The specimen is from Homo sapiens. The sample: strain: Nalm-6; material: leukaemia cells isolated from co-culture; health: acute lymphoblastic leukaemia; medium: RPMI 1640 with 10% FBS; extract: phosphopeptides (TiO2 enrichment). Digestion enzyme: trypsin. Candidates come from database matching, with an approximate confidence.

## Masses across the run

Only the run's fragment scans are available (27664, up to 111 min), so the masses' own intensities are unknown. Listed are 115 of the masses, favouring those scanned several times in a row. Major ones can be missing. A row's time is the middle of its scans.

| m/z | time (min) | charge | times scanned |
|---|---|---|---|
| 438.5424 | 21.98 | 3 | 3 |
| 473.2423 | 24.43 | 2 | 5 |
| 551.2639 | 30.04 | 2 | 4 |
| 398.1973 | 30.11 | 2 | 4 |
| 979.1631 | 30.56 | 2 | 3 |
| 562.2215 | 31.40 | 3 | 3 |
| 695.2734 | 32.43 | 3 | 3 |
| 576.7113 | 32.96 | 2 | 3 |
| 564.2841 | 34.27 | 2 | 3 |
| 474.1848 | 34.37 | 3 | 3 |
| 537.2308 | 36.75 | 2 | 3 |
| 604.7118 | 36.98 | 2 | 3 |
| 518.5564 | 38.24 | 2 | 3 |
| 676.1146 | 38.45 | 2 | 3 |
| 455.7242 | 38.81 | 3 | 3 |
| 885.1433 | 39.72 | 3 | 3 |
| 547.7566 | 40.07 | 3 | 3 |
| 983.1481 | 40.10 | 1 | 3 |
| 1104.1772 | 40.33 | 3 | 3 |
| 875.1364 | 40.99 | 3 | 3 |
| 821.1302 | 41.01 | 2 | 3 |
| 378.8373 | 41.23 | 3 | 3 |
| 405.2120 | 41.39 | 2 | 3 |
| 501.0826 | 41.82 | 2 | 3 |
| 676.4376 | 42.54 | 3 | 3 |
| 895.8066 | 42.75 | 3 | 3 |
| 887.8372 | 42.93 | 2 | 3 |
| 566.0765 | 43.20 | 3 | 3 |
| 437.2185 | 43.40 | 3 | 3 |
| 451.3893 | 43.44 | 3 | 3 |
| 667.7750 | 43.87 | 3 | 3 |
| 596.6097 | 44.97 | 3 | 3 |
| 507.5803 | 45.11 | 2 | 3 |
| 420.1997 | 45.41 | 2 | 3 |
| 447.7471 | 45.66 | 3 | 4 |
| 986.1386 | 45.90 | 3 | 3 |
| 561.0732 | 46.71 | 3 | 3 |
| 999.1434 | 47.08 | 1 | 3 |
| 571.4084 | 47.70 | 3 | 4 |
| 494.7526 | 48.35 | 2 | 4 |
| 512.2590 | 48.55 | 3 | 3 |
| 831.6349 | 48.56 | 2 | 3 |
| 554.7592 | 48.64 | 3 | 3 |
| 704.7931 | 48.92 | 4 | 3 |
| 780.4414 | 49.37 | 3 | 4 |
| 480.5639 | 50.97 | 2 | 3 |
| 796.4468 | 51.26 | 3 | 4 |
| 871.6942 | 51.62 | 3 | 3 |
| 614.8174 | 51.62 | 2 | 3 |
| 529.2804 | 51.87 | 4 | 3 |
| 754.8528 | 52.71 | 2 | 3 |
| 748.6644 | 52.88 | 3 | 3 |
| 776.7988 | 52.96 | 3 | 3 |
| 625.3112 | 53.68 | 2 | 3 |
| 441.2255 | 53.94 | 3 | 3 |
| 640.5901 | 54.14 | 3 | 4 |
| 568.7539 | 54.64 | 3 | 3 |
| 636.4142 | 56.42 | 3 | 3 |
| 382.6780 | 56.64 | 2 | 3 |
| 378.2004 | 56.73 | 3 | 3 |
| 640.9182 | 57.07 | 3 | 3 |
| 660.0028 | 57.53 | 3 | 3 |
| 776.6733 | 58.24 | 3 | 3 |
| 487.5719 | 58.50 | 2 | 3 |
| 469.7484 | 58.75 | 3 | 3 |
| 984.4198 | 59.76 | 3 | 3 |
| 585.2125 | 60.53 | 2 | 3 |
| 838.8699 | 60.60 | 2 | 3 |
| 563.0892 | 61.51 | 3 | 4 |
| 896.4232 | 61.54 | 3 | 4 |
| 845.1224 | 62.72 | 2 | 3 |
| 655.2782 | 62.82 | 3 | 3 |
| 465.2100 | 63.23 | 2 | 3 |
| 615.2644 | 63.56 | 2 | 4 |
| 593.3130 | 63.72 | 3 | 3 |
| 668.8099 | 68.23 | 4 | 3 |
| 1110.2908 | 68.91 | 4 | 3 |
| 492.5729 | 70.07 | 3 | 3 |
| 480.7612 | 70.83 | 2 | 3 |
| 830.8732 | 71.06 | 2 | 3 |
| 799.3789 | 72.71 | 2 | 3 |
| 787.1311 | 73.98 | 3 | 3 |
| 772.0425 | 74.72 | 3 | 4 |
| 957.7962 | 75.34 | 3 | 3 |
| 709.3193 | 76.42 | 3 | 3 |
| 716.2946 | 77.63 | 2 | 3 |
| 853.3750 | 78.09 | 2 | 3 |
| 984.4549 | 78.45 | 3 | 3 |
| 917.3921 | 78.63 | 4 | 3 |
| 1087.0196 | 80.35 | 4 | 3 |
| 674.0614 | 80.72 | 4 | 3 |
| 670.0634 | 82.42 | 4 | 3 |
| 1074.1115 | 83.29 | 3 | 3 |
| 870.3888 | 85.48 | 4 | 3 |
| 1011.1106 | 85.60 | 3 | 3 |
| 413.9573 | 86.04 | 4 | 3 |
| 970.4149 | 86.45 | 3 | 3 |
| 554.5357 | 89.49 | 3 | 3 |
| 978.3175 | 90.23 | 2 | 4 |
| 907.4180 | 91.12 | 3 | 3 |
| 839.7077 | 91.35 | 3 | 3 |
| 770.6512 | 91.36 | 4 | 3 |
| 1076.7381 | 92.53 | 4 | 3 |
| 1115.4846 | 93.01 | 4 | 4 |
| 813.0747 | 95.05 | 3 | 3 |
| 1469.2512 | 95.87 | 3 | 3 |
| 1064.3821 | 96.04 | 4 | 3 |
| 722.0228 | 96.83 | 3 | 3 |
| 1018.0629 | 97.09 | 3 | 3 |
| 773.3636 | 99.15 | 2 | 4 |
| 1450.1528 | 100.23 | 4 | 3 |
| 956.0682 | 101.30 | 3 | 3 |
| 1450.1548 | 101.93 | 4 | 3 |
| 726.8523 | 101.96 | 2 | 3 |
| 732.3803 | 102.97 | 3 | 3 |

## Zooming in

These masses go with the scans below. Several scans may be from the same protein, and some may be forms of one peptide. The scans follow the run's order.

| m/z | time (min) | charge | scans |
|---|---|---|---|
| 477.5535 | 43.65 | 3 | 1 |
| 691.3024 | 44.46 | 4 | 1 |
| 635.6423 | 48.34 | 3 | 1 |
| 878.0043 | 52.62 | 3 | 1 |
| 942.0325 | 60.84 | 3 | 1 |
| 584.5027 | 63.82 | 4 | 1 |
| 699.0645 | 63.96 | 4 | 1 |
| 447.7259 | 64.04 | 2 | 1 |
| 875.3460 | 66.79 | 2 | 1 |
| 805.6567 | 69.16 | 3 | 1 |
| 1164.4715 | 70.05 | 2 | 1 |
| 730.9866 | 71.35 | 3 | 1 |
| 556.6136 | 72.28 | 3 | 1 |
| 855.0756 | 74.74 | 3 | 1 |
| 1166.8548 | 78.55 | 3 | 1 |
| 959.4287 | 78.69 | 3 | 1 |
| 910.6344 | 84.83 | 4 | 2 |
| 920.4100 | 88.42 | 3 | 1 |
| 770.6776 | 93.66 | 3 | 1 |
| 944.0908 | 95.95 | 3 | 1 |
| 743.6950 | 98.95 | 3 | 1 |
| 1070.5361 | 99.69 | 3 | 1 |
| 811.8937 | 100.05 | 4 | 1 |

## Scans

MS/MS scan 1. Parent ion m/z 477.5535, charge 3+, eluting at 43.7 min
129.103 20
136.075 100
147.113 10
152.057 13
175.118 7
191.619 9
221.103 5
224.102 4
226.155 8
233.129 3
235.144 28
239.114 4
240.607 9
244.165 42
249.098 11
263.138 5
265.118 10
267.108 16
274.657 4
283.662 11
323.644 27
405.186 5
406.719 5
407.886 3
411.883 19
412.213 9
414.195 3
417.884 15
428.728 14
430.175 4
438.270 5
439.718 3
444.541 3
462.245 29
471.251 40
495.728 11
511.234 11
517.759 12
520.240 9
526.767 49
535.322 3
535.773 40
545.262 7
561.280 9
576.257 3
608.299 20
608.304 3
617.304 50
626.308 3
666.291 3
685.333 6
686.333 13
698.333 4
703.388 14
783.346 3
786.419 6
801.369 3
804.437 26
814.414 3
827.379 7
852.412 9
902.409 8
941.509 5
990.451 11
Top hit: VYEHTSRFS[+79.9663]PK - 95%
From: Transcriptional regulator ATRX (ATRX, P46100)
Explained peaks:
mz,ion
129.10,y1-H2O
136.08,imm(Y)
147.11,y1
221.10,internal-HT-H2O
226.16,y2-H2O
235.14,a2
239.11,internal-HT
244.17,y2
249.10,internal-EH-H2O
263.14,b2
267.11,internal-EH
471.25,y8-H3PO4^2
511.23,b4-H2O
520.24,y8^2
535.77,y9-H3PO4^2
545.26,b9-H3PO4^2
617.30,y10-H3PO4^2
666.29,y10^2
703.39,y6-H3PO4
783.35,y6-H2O
801.37,y6
804.44,y7-H3PO4
902.41,y7

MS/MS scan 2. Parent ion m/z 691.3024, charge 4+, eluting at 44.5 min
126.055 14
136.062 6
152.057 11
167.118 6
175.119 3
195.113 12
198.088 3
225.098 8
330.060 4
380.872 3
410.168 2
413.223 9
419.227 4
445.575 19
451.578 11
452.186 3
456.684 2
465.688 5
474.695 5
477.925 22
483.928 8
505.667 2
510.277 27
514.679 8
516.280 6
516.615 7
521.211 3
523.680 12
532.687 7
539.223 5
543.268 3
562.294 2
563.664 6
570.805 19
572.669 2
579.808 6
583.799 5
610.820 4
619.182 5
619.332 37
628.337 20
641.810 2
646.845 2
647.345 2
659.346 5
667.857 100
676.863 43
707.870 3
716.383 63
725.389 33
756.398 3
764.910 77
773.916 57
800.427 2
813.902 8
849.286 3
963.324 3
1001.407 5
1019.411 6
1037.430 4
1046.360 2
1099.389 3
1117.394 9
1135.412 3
Top hit: SHSGTS[+79.9663]PDNTAPPPPPPRPQPSHS[+79.9663]R isolated at M+1 - 20% / SHS[+79.9663]GTSPDNTAPPPPPPRPQPSHS[+79.9663]R isolated at M+1 - 15% / SHSGTS[+79.9663]PDNTAPPPPPPRPQPS[+79.9663]HSR isolated at M+1 - 15% / SHS[+79.9663]GTSPDNTAPPPPPPRPQPS[+79.9663]HSR isolated at M+1 - 15%
The peaks do not settle the modification site.
From: RalBP1-associated Eps domain-containing protein 1 (REPS1, Q96D71), if the peptide is right
Explained peaks (first sequence):
mz,ion
167.12,internal-PP-CO
175.12,y1
195.11,internal-PP
225.10,b2
452.19,b5-H2O
523.68,b10-H2O^2
532.69,b10^2
539.22,b6-H3PO4
570.81,y10-H3PO4^2
619.18,b6-H2O
619.33,y11-H3PO4^2
667.86,y12-H3PO4^2
716.38,y13-H3PO4^2
764.91,y14-H3PO4^2
800.43,y15-H3PO4^2
813.90,y14^2
849.29,b8
963.32,b9
1037.43,b11-H3PO4
1046.36,b10-H2O
1117.39,b11-H2O
1135.41,b11

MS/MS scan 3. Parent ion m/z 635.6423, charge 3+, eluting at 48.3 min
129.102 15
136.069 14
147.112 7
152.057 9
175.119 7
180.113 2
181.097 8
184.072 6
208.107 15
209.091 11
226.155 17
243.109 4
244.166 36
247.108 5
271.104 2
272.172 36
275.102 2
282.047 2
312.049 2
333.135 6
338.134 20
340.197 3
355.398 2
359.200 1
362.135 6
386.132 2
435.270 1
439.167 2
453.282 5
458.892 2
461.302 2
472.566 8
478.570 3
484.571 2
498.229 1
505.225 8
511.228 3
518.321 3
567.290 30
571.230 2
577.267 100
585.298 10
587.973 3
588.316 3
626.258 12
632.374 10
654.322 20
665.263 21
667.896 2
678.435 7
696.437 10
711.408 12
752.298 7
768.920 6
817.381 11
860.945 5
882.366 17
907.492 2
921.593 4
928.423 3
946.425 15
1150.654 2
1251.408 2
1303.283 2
Top hit: NS[+79.9663]SDSAIDNPKPNKLPK - 95%
From: Transcriptional regulator ATRX (ATRX, P46100)
Explained peaks:
mz,ion
129.10,y1-H2O
147.11,y1
184.07,b2-H3PO4
226.16,y2-H2O
244.17,y2
271.10,b3-H3PO4
282.05,b2
386.13,b4-H3PO4
461.30,y8^2
518.32,y9^2
632.37,y11^2
667.90,y12^2
696.44,y6
711.41,y13^2
768.92,y14^2
921.59,y8
1150.65,y10

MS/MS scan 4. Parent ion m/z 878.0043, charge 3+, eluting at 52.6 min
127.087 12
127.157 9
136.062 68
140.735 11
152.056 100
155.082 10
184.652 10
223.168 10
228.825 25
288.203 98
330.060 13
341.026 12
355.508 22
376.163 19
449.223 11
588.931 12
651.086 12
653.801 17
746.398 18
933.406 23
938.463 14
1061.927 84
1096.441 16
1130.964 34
Top hit: GPTSS[+79.9663]PC[+57.0215]EEEGDEGEEDRTSDLR - 55%
From: Zinc finger CCCH domain-containing protein 18 (ZC3H18, Q86VM9), if the peptide is right
Explained peaks:
mz,ion
127.09,a2
155.08,b2
288.20,y2
653.80,y11^2
1061.93,y18^2
1096.44,y19-H3PO4^2

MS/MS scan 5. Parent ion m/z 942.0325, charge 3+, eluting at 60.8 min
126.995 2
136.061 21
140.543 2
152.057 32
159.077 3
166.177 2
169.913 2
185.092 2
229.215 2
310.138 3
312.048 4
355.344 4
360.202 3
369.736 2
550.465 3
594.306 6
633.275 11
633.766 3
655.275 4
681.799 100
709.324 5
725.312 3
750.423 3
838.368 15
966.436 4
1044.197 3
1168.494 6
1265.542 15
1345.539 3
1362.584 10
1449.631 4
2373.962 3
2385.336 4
Top hit: GTS[+79.9663]DSSSGNVSEGESPPDSQEDSFQGR isolated at M+1 - 25% / GTSDS[+79.9663]SSGNVSEGESPPDSQEDSFQGR isolated at M+1 - 20% / GTSDSSSGNVS[+79.9663]EGESPPDSQEDSFQGR isolated at M+1 - 15% / GTSDSS[+79.9663]SGNVSEGESPPDSQEDSFQGR isolated at M+1 - 15%
The peaks do not settle the modification site.
From: PHD finger protein 10 (PHF10, Q8WUB8), if the peptide is right
Explained peaks (first sequence):
mz,ion
159.08,b2
185.09,internal-SP
310.14,internal-PPD
360.20,y3
594.31,y5
633.28,y11^2
681.80,y12^2
709.32,y6
725.31,y13^2
838.37,y7
966.44,y8
1168.49,y10
1265.54,y11
1345.54,y12-NH3
1362.58,y12
1449.63,y13

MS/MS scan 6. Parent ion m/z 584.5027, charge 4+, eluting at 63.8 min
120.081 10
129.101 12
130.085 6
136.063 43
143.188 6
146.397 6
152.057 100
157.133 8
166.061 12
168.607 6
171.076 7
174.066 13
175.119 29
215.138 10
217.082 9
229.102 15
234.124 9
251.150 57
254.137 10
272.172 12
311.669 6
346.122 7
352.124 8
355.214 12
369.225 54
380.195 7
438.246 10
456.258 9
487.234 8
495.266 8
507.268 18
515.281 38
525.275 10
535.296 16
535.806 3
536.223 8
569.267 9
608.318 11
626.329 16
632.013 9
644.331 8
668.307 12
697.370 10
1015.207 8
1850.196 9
Top hit: LHDFLAHSSEESEETSS[+79.9663]PPR - 45% / LHDFLAHSSEES[+79.9663]EETSSPPR - 25% / LHDFLAHSS[+79.9663]EESEETSSPPR - 5% / LHDFLAHS[+79.9663]SEESEETSSPPR - 5%
The peaks do not settle the modification site.
From: Transcriptional regulator ATRX (ATRX, P46100)
Explained peaks (first sequence):
mz,ion
120.08,imm(F)
175.12,y1
251.15,b2
272.17,y2
346.12,internal-SEE
369.23,y3
438.25,y4-H3PO4
525.28,y5-H3PO4
536.22,y4
569.27,b10^2
608.32,b5-H2O
626.33,b5
668.31,b12-H2O^2
697.37,b6

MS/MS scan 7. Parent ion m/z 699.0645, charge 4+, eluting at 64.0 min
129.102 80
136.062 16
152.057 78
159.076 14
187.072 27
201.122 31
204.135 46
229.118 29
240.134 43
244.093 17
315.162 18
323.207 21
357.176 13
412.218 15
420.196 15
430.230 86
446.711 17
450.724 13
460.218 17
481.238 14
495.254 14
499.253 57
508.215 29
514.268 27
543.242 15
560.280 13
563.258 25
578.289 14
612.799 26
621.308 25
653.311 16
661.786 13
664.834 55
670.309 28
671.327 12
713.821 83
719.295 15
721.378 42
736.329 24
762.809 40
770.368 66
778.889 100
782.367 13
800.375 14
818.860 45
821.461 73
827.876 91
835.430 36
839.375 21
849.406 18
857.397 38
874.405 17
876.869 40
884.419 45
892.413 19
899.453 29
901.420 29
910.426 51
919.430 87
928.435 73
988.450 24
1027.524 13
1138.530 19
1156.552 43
Top hit: EKGPTTGEGALDLSDVHS[+79.9663]PPKS[+79.9663]PEGK - 99%
From: Centrosomal protein 43 (CEP43, O95684)
Explained peaks:
mz,ion
129.10,y1-H2O
159.08,internal-TG
187.07,internal-GE
201.12,internal-LS
204.14,y2
229.12,internal-LD
240.13,b2-H2O
244.09,internal-GEG
315.16,b3
323.21,internal-PPK
357.18,internal-GPTT
412.22,b4
420.20,b9-H2O^2
430.23,y4
460.22,y8^2
495.25,b5-H2O
499.25,y5-H3PO4
543.24,internal-PTTGEG
563.26,y10-H3PO4^2
612.80,y11-H3PO4^2
661.79,y11^2
671.33,b7
713.82,y13-H3PO4^2
719.30,y12^2
762.81,y13^2
770.37,y14-H3PO4^2
782.37,b8-H2O
800.38,b8
821.46,y8-H3PO4
827.88,y15-H3PO4^2
857.40,b9
876.87,y15^2
884.42,y16-H3PO4^2
901.42,y8-H2O
910.43,b10-H2O
919.43,y8
928.44,b10
988.45,y9-H3PO4
1138.53,b12-H2O
1156.55,b12

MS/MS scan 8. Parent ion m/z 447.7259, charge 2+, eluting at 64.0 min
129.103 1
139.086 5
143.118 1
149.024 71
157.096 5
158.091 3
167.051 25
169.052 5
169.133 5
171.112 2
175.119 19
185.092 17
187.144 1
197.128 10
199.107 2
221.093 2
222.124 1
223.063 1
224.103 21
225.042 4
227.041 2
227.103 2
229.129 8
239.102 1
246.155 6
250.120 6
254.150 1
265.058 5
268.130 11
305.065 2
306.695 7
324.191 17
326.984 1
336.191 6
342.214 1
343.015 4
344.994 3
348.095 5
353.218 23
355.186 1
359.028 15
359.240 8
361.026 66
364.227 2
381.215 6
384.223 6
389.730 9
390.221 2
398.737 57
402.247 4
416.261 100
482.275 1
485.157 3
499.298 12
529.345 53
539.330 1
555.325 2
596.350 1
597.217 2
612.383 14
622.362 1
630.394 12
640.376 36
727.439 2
Top hit: S[+79.9663]PTLGIAR - 98%
From: Cell division cycle-associated protein 3 (CDCA3, Q99618)
Explained peaks:
mz,ion
143.12,internal-LG-CO
158.09,y1-NH3
171.11,internal-LG
175.12,y1
199.11,internal-PT
229.13,y2-NH3
246.16,y2
265.06,b2
268.13,b3-H3PO4
306.70,y6-H2O^2
342.21,y3-NH3
348.10,b3-H2O
359.24,y3
364.23,y7^2
381.22,b4-H3PO4
398.74,precursor-H3PO4^2
416.26,y4
529.35,y5
612.38,y6-H2O
622.36,b7-H3PO4
630.39,y6
727.44,y7

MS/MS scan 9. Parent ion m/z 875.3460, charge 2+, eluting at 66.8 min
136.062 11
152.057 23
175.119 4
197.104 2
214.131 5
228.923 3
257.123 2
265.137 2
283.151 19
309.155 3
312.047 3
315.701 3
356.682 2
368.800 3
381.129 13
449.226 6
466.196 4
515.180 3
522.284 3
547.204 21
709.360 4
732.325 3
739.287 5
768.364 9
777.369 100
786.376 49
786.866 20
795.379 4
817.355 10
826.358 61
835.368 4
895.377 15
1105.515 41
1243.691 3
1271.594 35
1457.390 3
Top hit: GRS[+79.9663]PS[+79.9663]PIGVGSEMC[+57.0215]R - 99%
From: Microtubule cross-linking factor 1 (MTCL1, Q9Y4B5)
Explained peaks:
mz,ion
175.12,y1
197.10,b2-NH3
214.13,b2
283.15,b3-H3PO4
381.13,b3
466.20,y3
547.20,b5-H3PO4
739.29,y6
826.36,precursor-H3PO4^2
895.38,y8
1105.52,y10
1271.59,y12-H3PO4

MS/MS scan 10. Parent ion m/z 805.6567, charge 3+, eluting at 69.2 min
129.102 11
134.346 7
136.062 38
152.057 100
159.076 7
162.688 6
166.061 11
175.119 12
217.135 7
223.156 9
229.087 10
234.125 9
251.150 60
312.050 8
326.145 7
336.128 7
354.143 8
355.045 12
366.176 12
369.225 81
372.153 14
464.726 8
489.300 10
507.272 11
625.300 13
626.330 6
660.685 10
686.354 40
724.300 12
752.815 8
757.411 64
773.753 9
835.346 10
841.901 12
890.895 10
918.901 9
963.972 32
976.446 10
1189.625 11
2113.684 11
Top hit: LHDFLAHSSEES[+79.9663]EETSS[+79.9663]PPR - 30% / LHDFLAHSS[+79.9663]EESEETSS[+79.9663]PPR - 10% / LHDFLAHS[+79.9663]SEESEETSS[+79.9663]PPR - 10% / LHDFLAHSSEESEETS[+79.9663]S[+79.9663]PPR - 10%
The peaks do not settle the modification site.
From: Transcriptional regulator ATRX (ATRX, P46100), if the peptide is right
Explained peaks (first sequence):
mz,ion
175.12,y1
223.16,a2
251.15,b2
354.14,y6-NH3^2
366.18,b3
369.23,y3
626.33,b5
724.30,y6

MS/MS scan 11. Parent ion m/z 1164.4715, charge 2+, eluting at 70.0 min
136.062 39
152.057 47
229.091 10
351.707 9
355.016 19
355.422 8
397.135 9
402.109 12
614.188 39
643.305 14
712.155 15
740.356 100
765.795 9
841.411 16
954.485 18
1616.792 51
Top hit: GC[+57.0215]DS[+79.9663]PDPDTSYVLTPHTEEK - 90%
From: Myocyte-specific enhancer factor 2A (MEF2A, Q02078)
Explained peaks:
mz,ion
402.11,b4-H3PO4
614.19,b6-H3PO4
643.31,y5
712.16,b6
740.36,y6
841.41,y7
954.49,y8
1616.79,y14

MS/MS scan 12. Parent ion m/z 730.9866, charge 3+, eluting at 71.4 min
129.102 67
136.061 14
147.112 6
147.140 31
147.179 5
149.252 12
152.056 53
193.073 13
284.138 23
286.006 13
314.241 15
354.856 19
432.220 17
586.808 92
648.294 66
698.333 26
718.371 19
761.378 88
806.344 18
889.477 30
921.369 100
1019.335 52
Top hit: RQSS[+79.9663]SYDDPWKITDEQR - 30% / RQSSS[+79.9663]YDDPWKITDEQR - 30% / RQS[+79.9663]SSYDDPWKITDEQR - 30%
The peaks do not settle the modification site.
From: RalBP1-associated Eps domain-containing protein 1 (REPS1, Q96D71)
Explained peaks (first sequence):
mz,ion
284.14,internal-PW
432.22,y3
586.81,y9^2
648.29,y5
698.33,precursor-H3PO4^3
761.38,y6
806.34,b7-H3PO4
889.48,y7
921.37,b8-H3PO4

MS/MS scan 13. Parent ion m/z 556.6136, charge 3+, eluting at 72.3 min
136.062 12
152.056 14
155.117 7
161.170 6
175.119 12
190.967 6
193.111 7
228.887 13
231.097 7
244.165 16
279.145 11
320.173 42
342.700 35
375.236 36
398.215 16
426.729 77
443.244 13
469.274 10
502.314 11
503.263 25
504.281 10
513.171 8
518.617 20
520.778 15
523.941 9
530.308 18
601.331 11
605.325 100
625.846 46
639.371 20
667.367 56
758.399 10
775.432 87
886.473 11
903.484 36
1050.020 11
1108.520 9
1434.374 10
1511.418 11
Top hit: S[+79.9663]LHPIHQGITELSR - 99%
From: Kinetochore-associated protein DSN1 homolog (DSN1, Q9H410)
Explained peaks:
mz,ion
175.12,y1
231.10,internal-TE
320.17,b3-H3PO4
375.24,y3
398.22,b7-H3PO4^2
426.73,b8-H3PO4^2
443.24,y8-H2O^2
504.28,y4
520.78,y9^2
530.31,b5-H3PO4
605.33,y5
625.85,y11^2
667.37,b6-H3PO4
758.40,y7-NH3
775.43,y7
886.47,y8-NH3
903.48,y8

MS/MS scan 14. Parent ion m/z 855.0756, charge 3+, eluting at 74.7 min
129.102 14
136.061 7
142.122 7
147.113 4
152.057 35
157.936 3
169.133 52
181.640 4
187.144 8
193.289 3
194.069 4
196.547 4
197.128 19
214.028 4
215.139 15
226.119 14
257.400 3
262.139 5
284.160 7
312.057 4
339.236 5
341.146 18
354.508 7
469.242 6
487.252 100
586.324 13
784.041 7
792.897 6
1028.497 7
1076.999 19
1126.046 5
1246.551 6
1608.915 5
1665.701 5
Top hit: LTPVSLSNS[+79.9663]PIKGADC[+57.0215]QEVPQDK - 65% / LTPVSLS[+79.9663]NSPIKGADC[+57.0215]QEVPQDK - 15% / LTPVS[+79.9663]LSNSPIKGADC[+57.0215]QEVPQDK - 10%
The peaks do not settle the modification site.
From: Transcriptional regulator ATRX (ATRX, P46100)
Explained peaks (first sequence):
mz,ion
129.10,y1-H2O
147.11,y1
187.14,a2
197.13,b2-H2O
215.14,b2
226.12,internal-PQ
262.14,y2
284.16,internal-PVS
341.15,internal-PQD
469.24,y4-H2O
487.25,y4
586.32,y5
792.90,y14^2
1077.00,y19^2
1126.05,y21-H3PO4^2
1246.55,y11

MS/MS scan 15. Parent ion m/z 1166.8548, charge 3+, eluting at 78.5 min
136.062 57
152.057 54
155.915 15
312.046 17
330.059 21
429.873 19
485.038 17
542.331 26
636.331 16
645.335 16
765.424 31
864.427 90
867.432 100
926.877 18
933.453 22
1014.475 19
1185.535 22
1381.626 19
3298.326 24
Top hit: SRPEAVSHPLNTVTEDMYTNGS[+79.9663]PAPGS[+79.9663]PAQVK isolated at M+1 - 55%
From: 55 kDa erythrocyte membrane protein (MPP1, Q00013), if the peptide is right
Explained peaks:
mz,ion
542.33,y5
636.33,b12-H2O^2
645.34,b12^2
765.42,y8-H3PO4
864.43,b8
867.43,b16^2
1014.48,b18^2

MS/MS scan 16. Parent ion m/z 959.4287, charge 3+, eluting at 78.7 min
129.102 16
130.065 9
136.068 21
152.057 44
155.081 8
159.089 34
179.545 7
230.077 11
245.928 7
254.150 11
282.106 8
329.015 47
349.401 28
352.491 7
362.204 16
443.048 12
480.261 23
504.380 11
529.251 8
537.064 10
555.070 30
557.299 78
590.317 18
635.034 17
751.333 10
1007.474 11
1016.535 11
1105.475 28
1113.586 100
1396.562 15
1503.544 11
Top hit: DASQHPDPAWYQT[+79.9663]WPGPGSKPSASTK - 35% / DASQHPDPAWY[+79.9663]QTWPGPGSKPSASTK - 15% / DAS[+79.9663]QHPDPAWYQTWPGPGSKPSASTK - 5%
The peaks do not settle the modification site.
From: Vinexin (SORBS3, O60504), if the peptide is right
Explained peaks (first sequence):
mz,ion
129.10,y1-H2O
155.08,internal-PG
159.09,imm(W)
480.26,y10^2
557.30,y12^2
590.32,y6
1016.54,y11
1105.48,b10
1113.59,y12

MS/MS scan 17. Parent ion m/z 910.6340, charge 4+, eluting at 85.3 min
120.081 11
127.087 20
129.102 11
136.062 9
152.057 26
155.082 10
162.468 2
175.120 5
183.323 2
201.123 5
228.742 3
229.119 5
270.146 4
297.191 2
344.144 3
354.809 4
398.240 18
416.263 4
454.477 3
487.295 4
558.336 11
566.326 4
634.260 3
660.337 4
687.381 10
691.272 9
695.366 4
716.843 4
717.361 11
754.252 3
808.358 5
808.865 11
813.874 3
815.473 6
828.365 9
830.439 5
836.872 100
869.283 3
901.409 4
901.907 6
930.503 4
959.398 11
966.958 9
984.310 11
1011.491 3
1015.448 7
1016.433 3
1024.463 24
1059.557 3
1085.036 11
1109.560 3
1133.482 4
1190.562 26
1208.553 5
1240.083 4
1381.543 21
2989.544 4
Top hit: no peptide assigned

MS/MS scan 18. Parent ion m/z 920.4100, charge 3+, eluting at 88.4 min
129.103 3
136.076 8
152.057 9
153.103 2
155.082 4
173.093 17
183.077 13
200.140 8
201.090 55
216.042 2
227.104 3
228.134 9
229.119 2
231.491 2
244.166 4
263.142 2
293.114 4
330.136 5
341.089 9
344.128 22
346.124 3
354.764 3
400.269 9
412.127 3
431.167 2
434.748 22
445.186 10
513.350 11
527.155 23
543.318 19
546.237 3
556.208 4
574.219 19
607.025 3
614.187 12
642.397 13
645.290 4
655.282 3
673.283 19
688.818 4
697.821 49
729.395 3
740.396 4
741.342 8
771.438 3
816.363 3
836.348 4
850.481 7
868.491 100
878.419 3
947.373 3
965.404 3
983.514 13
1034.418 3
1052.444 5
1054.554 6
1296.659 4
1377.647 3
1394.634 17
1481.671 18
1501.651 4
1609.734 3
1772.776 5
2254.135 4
Top hit: EALPMDTEVYESPY[+79.9663]ADPEEIRPK - 98%
From: Tyrosine-protein kinase SYK (SYK, P43405)
Explained peaks:
mz,ion
129.10,y1-H2O
136.08,imm(Y)
173.09,a2
183.08,b2-H2O
201.09,b2
216.04,imm(Y(ph))
227.10,internal-PE
229.12,internal-EV
244.17,y2
263.14,internal-VY
293.11,internal-YE
341.09,internal-PY[+79.9663]
344.13,internal-PMD
346.12,internal-DTE
400.27,y3
412.13,internal-PY[+79.9663]A
434.75,y7^2
513.35,y4
527.16,internal-PY[+79.9663]AD
574.22,internal-PMDTE
642.40,y5
673.28,internal-PMDTEV
688.82,y11-H2O^2
697.82,y11^2
741.34,y12^2
771.44,y6
850.48,y7-H2O
868.49,y7
983.51,y8
1054.55,y9
1394.63,y11
1481.67,y12

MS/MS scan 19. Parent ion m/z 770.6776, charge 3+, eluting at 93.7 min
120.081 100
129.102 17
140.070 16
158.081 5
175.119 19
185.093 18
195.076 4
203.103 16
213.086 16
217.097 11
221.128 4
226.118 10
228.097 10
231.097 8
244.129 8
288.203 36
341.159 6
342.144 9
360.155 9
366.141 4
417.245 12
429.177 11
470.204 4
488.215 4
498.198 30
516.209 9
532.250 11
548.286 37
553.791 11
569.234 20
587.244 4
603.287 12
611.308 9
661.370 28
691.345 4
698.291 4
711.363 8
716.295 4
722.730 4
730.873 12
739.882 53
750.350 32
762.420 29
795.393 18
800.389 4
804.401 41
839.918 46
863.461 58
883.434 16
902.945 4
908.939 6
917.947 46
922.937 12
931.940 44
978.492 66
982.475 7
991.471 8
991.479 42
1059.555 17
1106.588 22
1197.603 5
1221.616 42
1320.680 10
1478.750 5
Top hit: ETFS[+79.9663]SAEGTVDKDTTIMELR - 95%
From: Transcriptional regulator ATRX (ATRX, P46100)
Explained peaks:
mz,ion
120.08,imm(F)
175.12,y1
203.10,a2
213.09,b2-H2O
231.10,b2
244.13,internal-DK
288.20,y2
360.16,b3-H2O
417.25,y3
548.29,y4
611.31,y10^2
661.37,y5
711.36,y12^2
730.87,y13-H2O^2
739.88,y13^2
762.42,y6
795.39,y14-H2O^2
804.40,y14^2
839.92,y15^2
863.46,y7
883.43,y16^2
917.95,y17-H3PO4^2
978.49,y8
991.48,y18-H3PO4^2
1106.59,y9
1221.62,y10
1320.68,y11
1478.75,y13

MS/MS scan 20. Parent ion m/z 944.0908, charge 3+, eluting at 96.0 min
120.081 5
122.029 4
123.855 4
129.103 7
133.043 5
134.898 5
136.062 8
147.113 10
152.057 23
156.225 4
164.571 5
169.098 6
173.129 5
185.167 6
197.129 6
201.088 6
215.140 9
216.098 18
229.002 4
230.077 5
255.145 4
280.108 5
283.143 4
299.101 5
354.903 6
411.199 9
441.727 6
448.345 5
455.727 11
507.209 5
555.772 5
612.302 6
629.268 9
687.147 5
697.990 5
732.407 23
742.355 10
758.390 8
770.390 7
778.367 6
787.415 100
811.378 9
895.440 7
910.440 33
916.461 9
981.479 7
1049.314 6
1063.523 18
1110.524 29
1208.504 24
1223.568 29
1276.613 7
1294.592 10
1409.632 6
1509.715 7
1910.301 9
Top hit: AYHEQLS[+79.9663]VAEITNAC[+57.0215]FEPANQMVK - 99%
From: Tubulin alpha-1B chain (TUBA1B, P68363) (or a close relative)
Explained peaks:
mz,ion
120.08,imm(F)
129.10,y1-H2O
133.04,imm(C(cam))
147.11,y1
169.10,internal-PA
197.13,internal-IT-H2O
201.09,internal-AE
215.14,internal-IT
216.10,internal-TN
283.14,internal-PAN
411.20,internal-PANQ
455.73,b8-H3PO4^2
555.77,b10-H3PO4^2
612.30,b11-H3PO4^2
629.27,b5
742.36,b6
770.39,y7-NH3
787.42,y7
811.38,b7-H3PO4
910.44,b8-H3PO4
916.46,y8
981.48,b9-H3PO4
1063.52,y9
1110.52,b10-H3PO4
1208.50,b10
1223.57,y10
1294.59,y11
1509.72,b14-H3PO4

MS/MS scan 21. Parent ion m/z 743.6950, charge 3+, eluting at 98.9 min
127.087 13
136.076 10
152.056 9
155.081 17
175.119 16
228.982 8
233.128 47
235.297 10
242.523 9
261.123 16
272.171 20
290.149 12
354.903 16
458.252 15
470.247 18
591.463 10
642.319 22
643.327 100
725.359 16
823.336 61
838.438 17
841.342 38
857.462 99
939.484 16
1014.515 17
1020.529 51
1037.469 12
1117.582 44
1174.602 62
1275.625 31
Top hit: RTSS[+79.9663]LDTITGPYLTGQWPR - 40% / RTS[+79.9663]SLDTITGPYLTGQWPR - 40% / RT[+79.9663]SSLDTITGPYLTGQWPR - 20%
The peaks do not settle the modification site.
From: Glucocorticoid-induced transcript 1 protein (GLCCI1, Q86VQ1)
Explained peaks (first sequence):
mz,ion
127.09,internal-GP-CO
136.08,imm(Y)
155.08,internal-GP
175.12,y1
233.13,internal-PY-CO
261.12,internal-PY
272.17,y2
458.25,y3
642.32,b6-H3PO4
643.33,y5
823.34,b7-H2O
841.34,b7
857.46,y7
1014.52,b10-H3PO4
1020.53,y8
1037.47,b9-H2O
1117.58,y9
1174.60,y10
1275.63,y11

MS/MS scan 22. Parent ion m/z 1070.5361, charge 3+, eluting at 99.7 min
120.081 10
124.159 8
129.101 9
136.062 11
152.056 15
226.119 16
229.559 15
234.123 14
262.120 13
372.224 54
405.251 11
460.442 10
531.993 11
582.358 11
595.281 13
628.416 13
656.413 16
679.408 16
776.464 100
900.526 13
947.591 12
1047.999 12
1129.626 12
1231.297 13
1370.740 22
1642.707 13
Top hit: KLFAPVPFPSGSTEDVS[+79.9663]PSGPQQPPPLPQK - 60% / KLFAPVPFPS[+79.9663]GSTEDVSPSGPQQPPPLPQK - 10% / KLFAPVPFPSGS[+79.9663]TEDVSPSGPQQPPPLPQK - 10% / KLFAPVPFPSGST[+79.9663]EDVSPSGPQQPPPLPQK - 5%
The peaks do not settle the modification site.
From: Inactive tyrosine-protein kinase PRAG1 (PRAG1, Q86YV5)
Explained peaks (first sequence):
mz,ion
120.08,imm(F)
129.10,y1-H2O
226.12,internal-PQ
372.22,y3
405.25,internal-PPPL
582.36,y5
595.28,internal-PSGPQQ
628.42,a6
656.41,b6
679.41,y6
776.46,y7
900.53,b8
1129.63,y10
1370.74,y13

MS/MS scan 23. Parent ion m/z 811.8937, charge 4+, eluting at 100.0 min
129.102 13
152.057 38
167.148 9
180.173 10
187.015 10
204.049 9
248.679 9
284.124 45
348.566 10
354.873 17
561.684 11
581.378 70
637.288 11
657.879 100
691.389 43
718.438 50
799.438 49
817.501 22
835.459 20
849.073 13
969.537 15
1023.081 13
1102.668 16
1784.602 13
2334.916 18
Top hit: S[+79.9663]SSSQTLTQFDSNIAPADPDTAIVHPVPIR - 10% / SS[+79.9663]SSQTLTQFDSNIAPADPDTAIVHPVPIR - 10% / SSSS[+79.9663]QTLTQFDSNIAPADPDTAIVHPVPIR - 10% / SSS[+79.9663]SQTLTQFDSNIAPADPDTAIVHPVPIR - 10%
The peaks do not settle the modification site.
From: RalBP1-associated Eps domain-containing protein 1 (REPS1, Q96D71), if the peptide is right
Explained peaks (first sequence):
mz,ion
284.12,internal-PAD
581.38,y5
657.88,y12^2
718.44,y6
799.44,y15^2
817.50,y7
1102.67,y10

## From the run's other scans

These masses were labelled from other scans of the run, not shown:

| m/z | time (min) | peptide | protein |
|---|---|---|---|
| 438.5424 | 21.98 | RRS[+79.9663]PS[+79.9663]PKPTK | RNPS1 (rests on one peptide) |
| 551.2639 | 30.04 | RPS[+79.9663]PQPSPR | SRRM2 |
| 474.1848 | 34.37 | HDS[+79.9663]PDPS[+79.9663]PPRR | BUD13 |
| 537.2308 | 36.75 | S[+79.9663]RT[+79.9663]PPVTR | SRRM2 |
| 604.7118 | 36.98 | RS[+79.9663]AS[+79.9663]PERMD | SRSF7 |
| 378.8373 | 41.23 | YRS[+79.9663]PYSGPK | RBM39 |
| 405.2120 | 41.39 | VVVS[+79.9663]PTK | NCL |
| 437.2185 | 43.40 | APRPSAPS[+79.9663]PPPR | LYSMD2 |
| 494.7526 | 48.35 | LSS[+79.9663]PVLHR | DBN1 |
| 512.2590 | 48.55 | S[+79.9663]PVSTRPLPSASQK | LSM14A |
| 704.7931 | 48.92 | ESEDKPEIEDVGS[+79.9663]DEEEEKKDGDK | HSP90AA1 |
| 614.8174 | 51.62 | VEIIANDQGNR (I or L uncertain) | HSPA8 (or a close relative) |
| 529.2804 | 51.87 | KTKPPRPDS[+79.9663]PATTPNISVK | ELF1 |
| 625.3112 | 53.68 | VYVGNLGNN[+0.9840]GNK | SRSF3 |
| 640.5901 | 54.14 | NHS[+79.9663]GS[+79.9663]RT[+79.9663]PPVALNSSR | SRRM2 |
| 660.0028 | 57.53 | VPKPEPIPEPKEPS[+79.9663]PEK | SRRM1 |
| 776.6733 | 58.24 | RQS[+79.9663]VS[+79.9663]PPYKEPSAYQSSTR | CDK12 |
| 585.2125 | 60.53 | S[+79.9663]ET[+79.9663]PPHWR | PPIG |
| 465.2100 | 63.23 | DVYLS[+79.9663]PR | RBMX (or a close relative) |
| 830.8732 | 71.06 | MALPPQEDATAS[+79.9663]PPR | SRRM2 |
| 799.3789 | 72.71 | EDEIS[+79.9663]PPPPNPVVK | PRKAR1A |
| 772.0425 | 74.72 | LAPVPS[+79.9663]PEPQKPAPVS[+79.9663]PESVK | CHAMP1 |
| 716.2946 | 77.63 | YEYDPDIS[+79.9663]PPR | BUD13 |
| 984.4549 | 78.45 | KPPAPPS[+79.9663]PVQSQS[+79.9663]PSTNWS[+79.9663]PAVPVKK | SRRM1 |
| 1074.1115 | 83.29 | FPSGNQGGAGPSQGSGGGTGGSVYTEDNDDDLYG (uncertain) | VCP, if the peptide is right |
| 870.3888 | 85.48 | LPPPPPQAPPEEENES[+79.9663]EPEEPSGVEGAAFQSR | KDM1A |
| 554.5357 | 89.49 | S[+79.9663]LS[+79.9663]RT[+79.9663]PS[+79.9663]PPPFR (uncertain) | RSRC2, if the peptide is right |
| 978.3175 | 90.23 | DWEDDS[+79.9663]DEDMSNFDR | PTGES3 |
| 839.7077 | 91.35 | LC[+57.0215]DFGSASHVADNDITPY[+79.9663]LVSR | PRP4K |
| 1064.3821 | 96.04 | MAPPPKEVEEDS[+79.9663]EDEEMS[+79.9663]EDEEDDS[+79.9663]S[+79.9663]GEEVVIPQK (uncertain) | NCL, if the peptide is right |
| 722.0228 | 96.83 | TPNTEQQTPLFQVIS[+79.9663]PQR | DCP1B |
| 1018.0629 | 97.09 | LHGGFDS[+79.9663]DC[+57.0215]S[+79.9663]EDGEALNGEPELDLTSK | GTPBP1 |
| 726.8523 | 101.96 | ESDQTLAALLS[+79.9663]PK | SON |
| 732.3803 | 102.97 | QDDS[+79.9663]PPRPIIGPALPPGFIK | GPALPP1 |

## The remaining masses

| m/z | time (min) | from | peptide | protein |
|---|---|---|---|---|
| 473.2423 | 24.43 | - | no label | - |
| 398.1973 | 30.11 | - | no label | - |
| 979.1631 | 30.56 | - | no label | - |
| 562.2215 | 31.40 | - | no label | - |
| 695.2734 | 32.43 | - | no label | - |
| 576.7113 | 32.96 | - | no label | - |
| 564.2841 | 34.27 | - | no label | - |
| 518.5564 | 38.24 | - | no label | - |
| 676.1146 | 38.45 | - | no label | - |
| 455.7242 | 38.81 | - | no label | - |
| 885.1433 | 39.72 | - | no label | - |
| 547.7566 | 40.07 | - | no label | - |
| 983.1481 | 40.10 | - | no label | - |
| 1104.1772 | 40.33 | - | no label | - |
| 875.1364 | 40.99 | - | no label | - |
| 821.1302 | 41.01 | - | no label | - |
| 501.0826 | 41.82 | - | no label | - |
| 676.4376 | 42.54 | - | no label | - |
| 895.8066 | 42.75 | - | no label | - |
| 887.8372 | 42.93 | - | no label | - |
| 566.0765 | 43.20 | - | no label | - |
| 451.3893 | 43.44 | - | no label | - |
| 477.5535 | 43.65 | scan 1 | VYEHTSRFS[+79.9663]PK | ATRX |
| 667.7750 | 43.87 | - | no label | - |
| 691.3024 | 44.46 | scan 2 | SHSGTS[+79.9663]PDNTAPPPPPPRPQPSHS[+79.9663]R isolated at M+1 (only a guess) | REPS1, if the peptide is right |
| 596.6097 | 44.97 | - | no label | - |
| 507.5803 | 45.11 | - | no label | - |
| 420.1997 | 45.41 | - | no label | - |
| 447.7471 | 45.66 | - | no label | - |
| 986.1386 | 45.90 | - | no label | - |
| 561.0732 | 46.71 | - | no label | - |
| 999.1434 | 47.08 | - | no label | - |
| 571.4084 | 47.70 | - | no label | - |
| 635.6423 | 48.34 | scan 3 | NS[+79.9663]SDSAIDNPKPNKLPK | ATRX |
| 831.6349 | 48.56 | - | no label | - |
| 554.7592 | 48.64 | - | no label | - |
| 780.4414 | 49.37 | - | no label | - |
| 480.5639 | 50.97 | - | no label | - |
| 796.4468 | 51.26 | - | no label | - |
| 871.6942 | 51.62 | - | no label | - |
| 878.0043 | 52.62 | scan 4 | GPTSS[+79.9663]PC[+57.0215]EEEGDEGEEDRTSDLR (uncertain) | ZC3H18, if the peptide is right |
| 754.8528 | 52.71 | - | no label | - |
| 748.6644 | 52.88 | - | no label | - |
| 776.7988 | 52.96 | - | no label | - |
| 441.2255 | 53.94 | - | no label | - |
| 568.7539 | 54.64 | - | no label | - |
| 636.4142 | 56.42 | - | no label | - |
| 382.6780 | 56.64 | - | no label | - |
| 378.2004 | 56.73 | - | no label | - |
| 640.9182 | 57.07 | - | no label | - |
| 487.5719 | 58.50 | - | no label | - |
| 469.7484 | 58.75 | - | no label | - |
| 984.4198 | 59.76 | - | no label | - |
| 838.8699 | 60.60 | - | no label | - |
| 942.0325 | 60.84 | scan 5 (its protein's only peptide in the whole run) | GTS[+79.9663]DSSSGNVSEGESPPDSQEDSFQGR isolated at M+1 (only a guess) | PHF10, if the peptide is right (rests on one peptide) |
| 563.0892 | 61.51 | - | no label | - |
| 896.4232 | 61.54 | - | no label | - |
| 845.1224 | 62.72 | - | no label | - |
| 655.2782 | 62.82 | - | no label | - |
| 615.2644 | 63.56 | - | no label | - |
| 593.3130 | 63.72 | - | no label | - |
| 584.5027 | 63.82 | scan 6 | LHDFLAHSSEESEETSS[+79.9663]PPR (site uncertain) | ATRX |
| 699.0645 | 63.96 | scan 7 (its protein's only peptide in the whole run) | EKGPTTGEGALDLSDVHS[+79.9663]PPKS[+79.9663]PEGK | CEP43 (rests on one peptide) |
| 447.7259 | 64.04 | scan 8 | S[+79.9663]PTLGIAR | CDCA3 |
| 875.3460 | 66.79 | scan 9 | GRS[+79.9663]PS[+79.9663]PIGVGSEMC[+57.0215]R | MTCL1 |
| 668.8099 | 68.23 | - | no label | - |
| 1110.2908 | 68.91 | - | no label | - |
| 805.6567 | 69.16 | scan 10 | LHDFLAHSSEES[+79.9663]EETSS[+79.9663]PPR (only a guess) | ATRX, if the peptide is right |
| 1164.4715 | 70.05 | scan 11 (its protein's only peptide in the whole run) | GC[+57.0215]DS[+79.9663]PDPDTSYVLTPHTEEK | MEF2A (rests on one peptide) |
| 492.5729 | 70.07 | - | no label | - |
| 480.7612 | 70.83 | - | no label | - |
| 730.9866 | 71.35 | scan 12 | RQSS[+79.9663]SYDDPWKITDEQR (site uncertain) | REPS1 |
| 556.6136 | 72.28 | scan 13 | S[+79.9663]LHPIHQGITELSR | DSN1 |
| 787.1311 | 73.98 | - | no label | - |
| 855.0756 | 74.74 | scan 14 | LTPVSLSNS[+79.9663]PIKGADC[+57.0215]QEVPQDK (site uncertain) | ATRX |
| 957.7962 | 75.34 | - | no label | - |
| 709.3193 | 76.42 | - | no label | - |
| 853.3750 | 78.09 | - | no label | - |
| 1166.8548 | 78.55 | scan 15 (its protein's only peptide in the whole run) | SRPEAVSHPLNTVTEDMYTNGS[+79.9663]PAPGS[+79.9663]PAQVK isolated at M+1 (uncertain) | MPP1, if the peptide is right (rests on one peptide) |
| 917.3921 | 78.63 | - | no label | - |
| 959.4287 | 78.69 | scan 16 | DASQHPDPAWYQT[+79.9663]WPGPGSKPSASTK (only a guess) | SORBS3, if the peptide is right |
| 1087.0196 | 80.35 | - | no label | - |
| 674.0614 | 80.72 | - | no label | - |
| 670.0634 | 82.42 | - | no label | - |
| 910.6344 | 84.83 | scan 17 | no label | - |
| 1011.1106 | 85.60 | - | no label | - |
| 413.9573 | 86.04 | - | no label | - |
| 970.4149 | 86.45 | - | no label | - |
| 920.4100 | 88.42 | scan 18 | EALPMDTEVYESPY[+79.9663]ADPEEIRPK | SYK |
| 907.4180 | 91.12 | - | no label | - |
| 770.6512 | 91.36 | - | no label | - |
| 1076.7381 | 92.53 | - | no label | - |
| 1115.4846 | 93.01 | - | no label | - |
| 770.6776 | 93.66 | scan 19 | ETFS[+79.9663]SAEGTVDKDTTIMELR | ATRX |
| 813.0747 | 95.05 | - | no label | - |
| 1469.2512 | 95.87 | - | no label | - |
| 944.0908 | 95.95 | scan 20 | AYHEQLS[+79.9663]VAEITNAC[+57.0215]FEPANQMVK | TUBA1B (or a close relative) |
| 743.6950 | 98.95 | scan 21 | RTSS[+79.9663]LDTITGPYLTGQWPR (site uncertain) | GLCCI1 |
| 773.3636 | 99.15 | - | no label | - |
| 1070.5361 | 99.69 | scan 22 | KLFAPVPFPSGSTEDVS[+79.9663]PSGPQQPPPLPQK (site uncertain) | PRAG1 |
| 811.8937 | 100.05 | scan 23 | S[+79.9663]SSSQTLTQFDSNIAPADPDTAIVHPVPIR (only a guess) | REPS1, if the peptide is right |
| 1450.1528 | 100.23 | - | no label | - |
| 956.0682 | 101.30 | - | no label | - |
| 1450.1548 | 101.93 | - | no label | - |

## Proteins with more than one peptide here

- Scans 1, 3, 6, 14 and 19: 5 peptides of Transcriptional regulator ATRX (ATRX, P46100). These scans cover residues 18-37, 308-318, 590-612, 702-718 and 886-905 of its 2492 residues. Scan 10 may belong here too.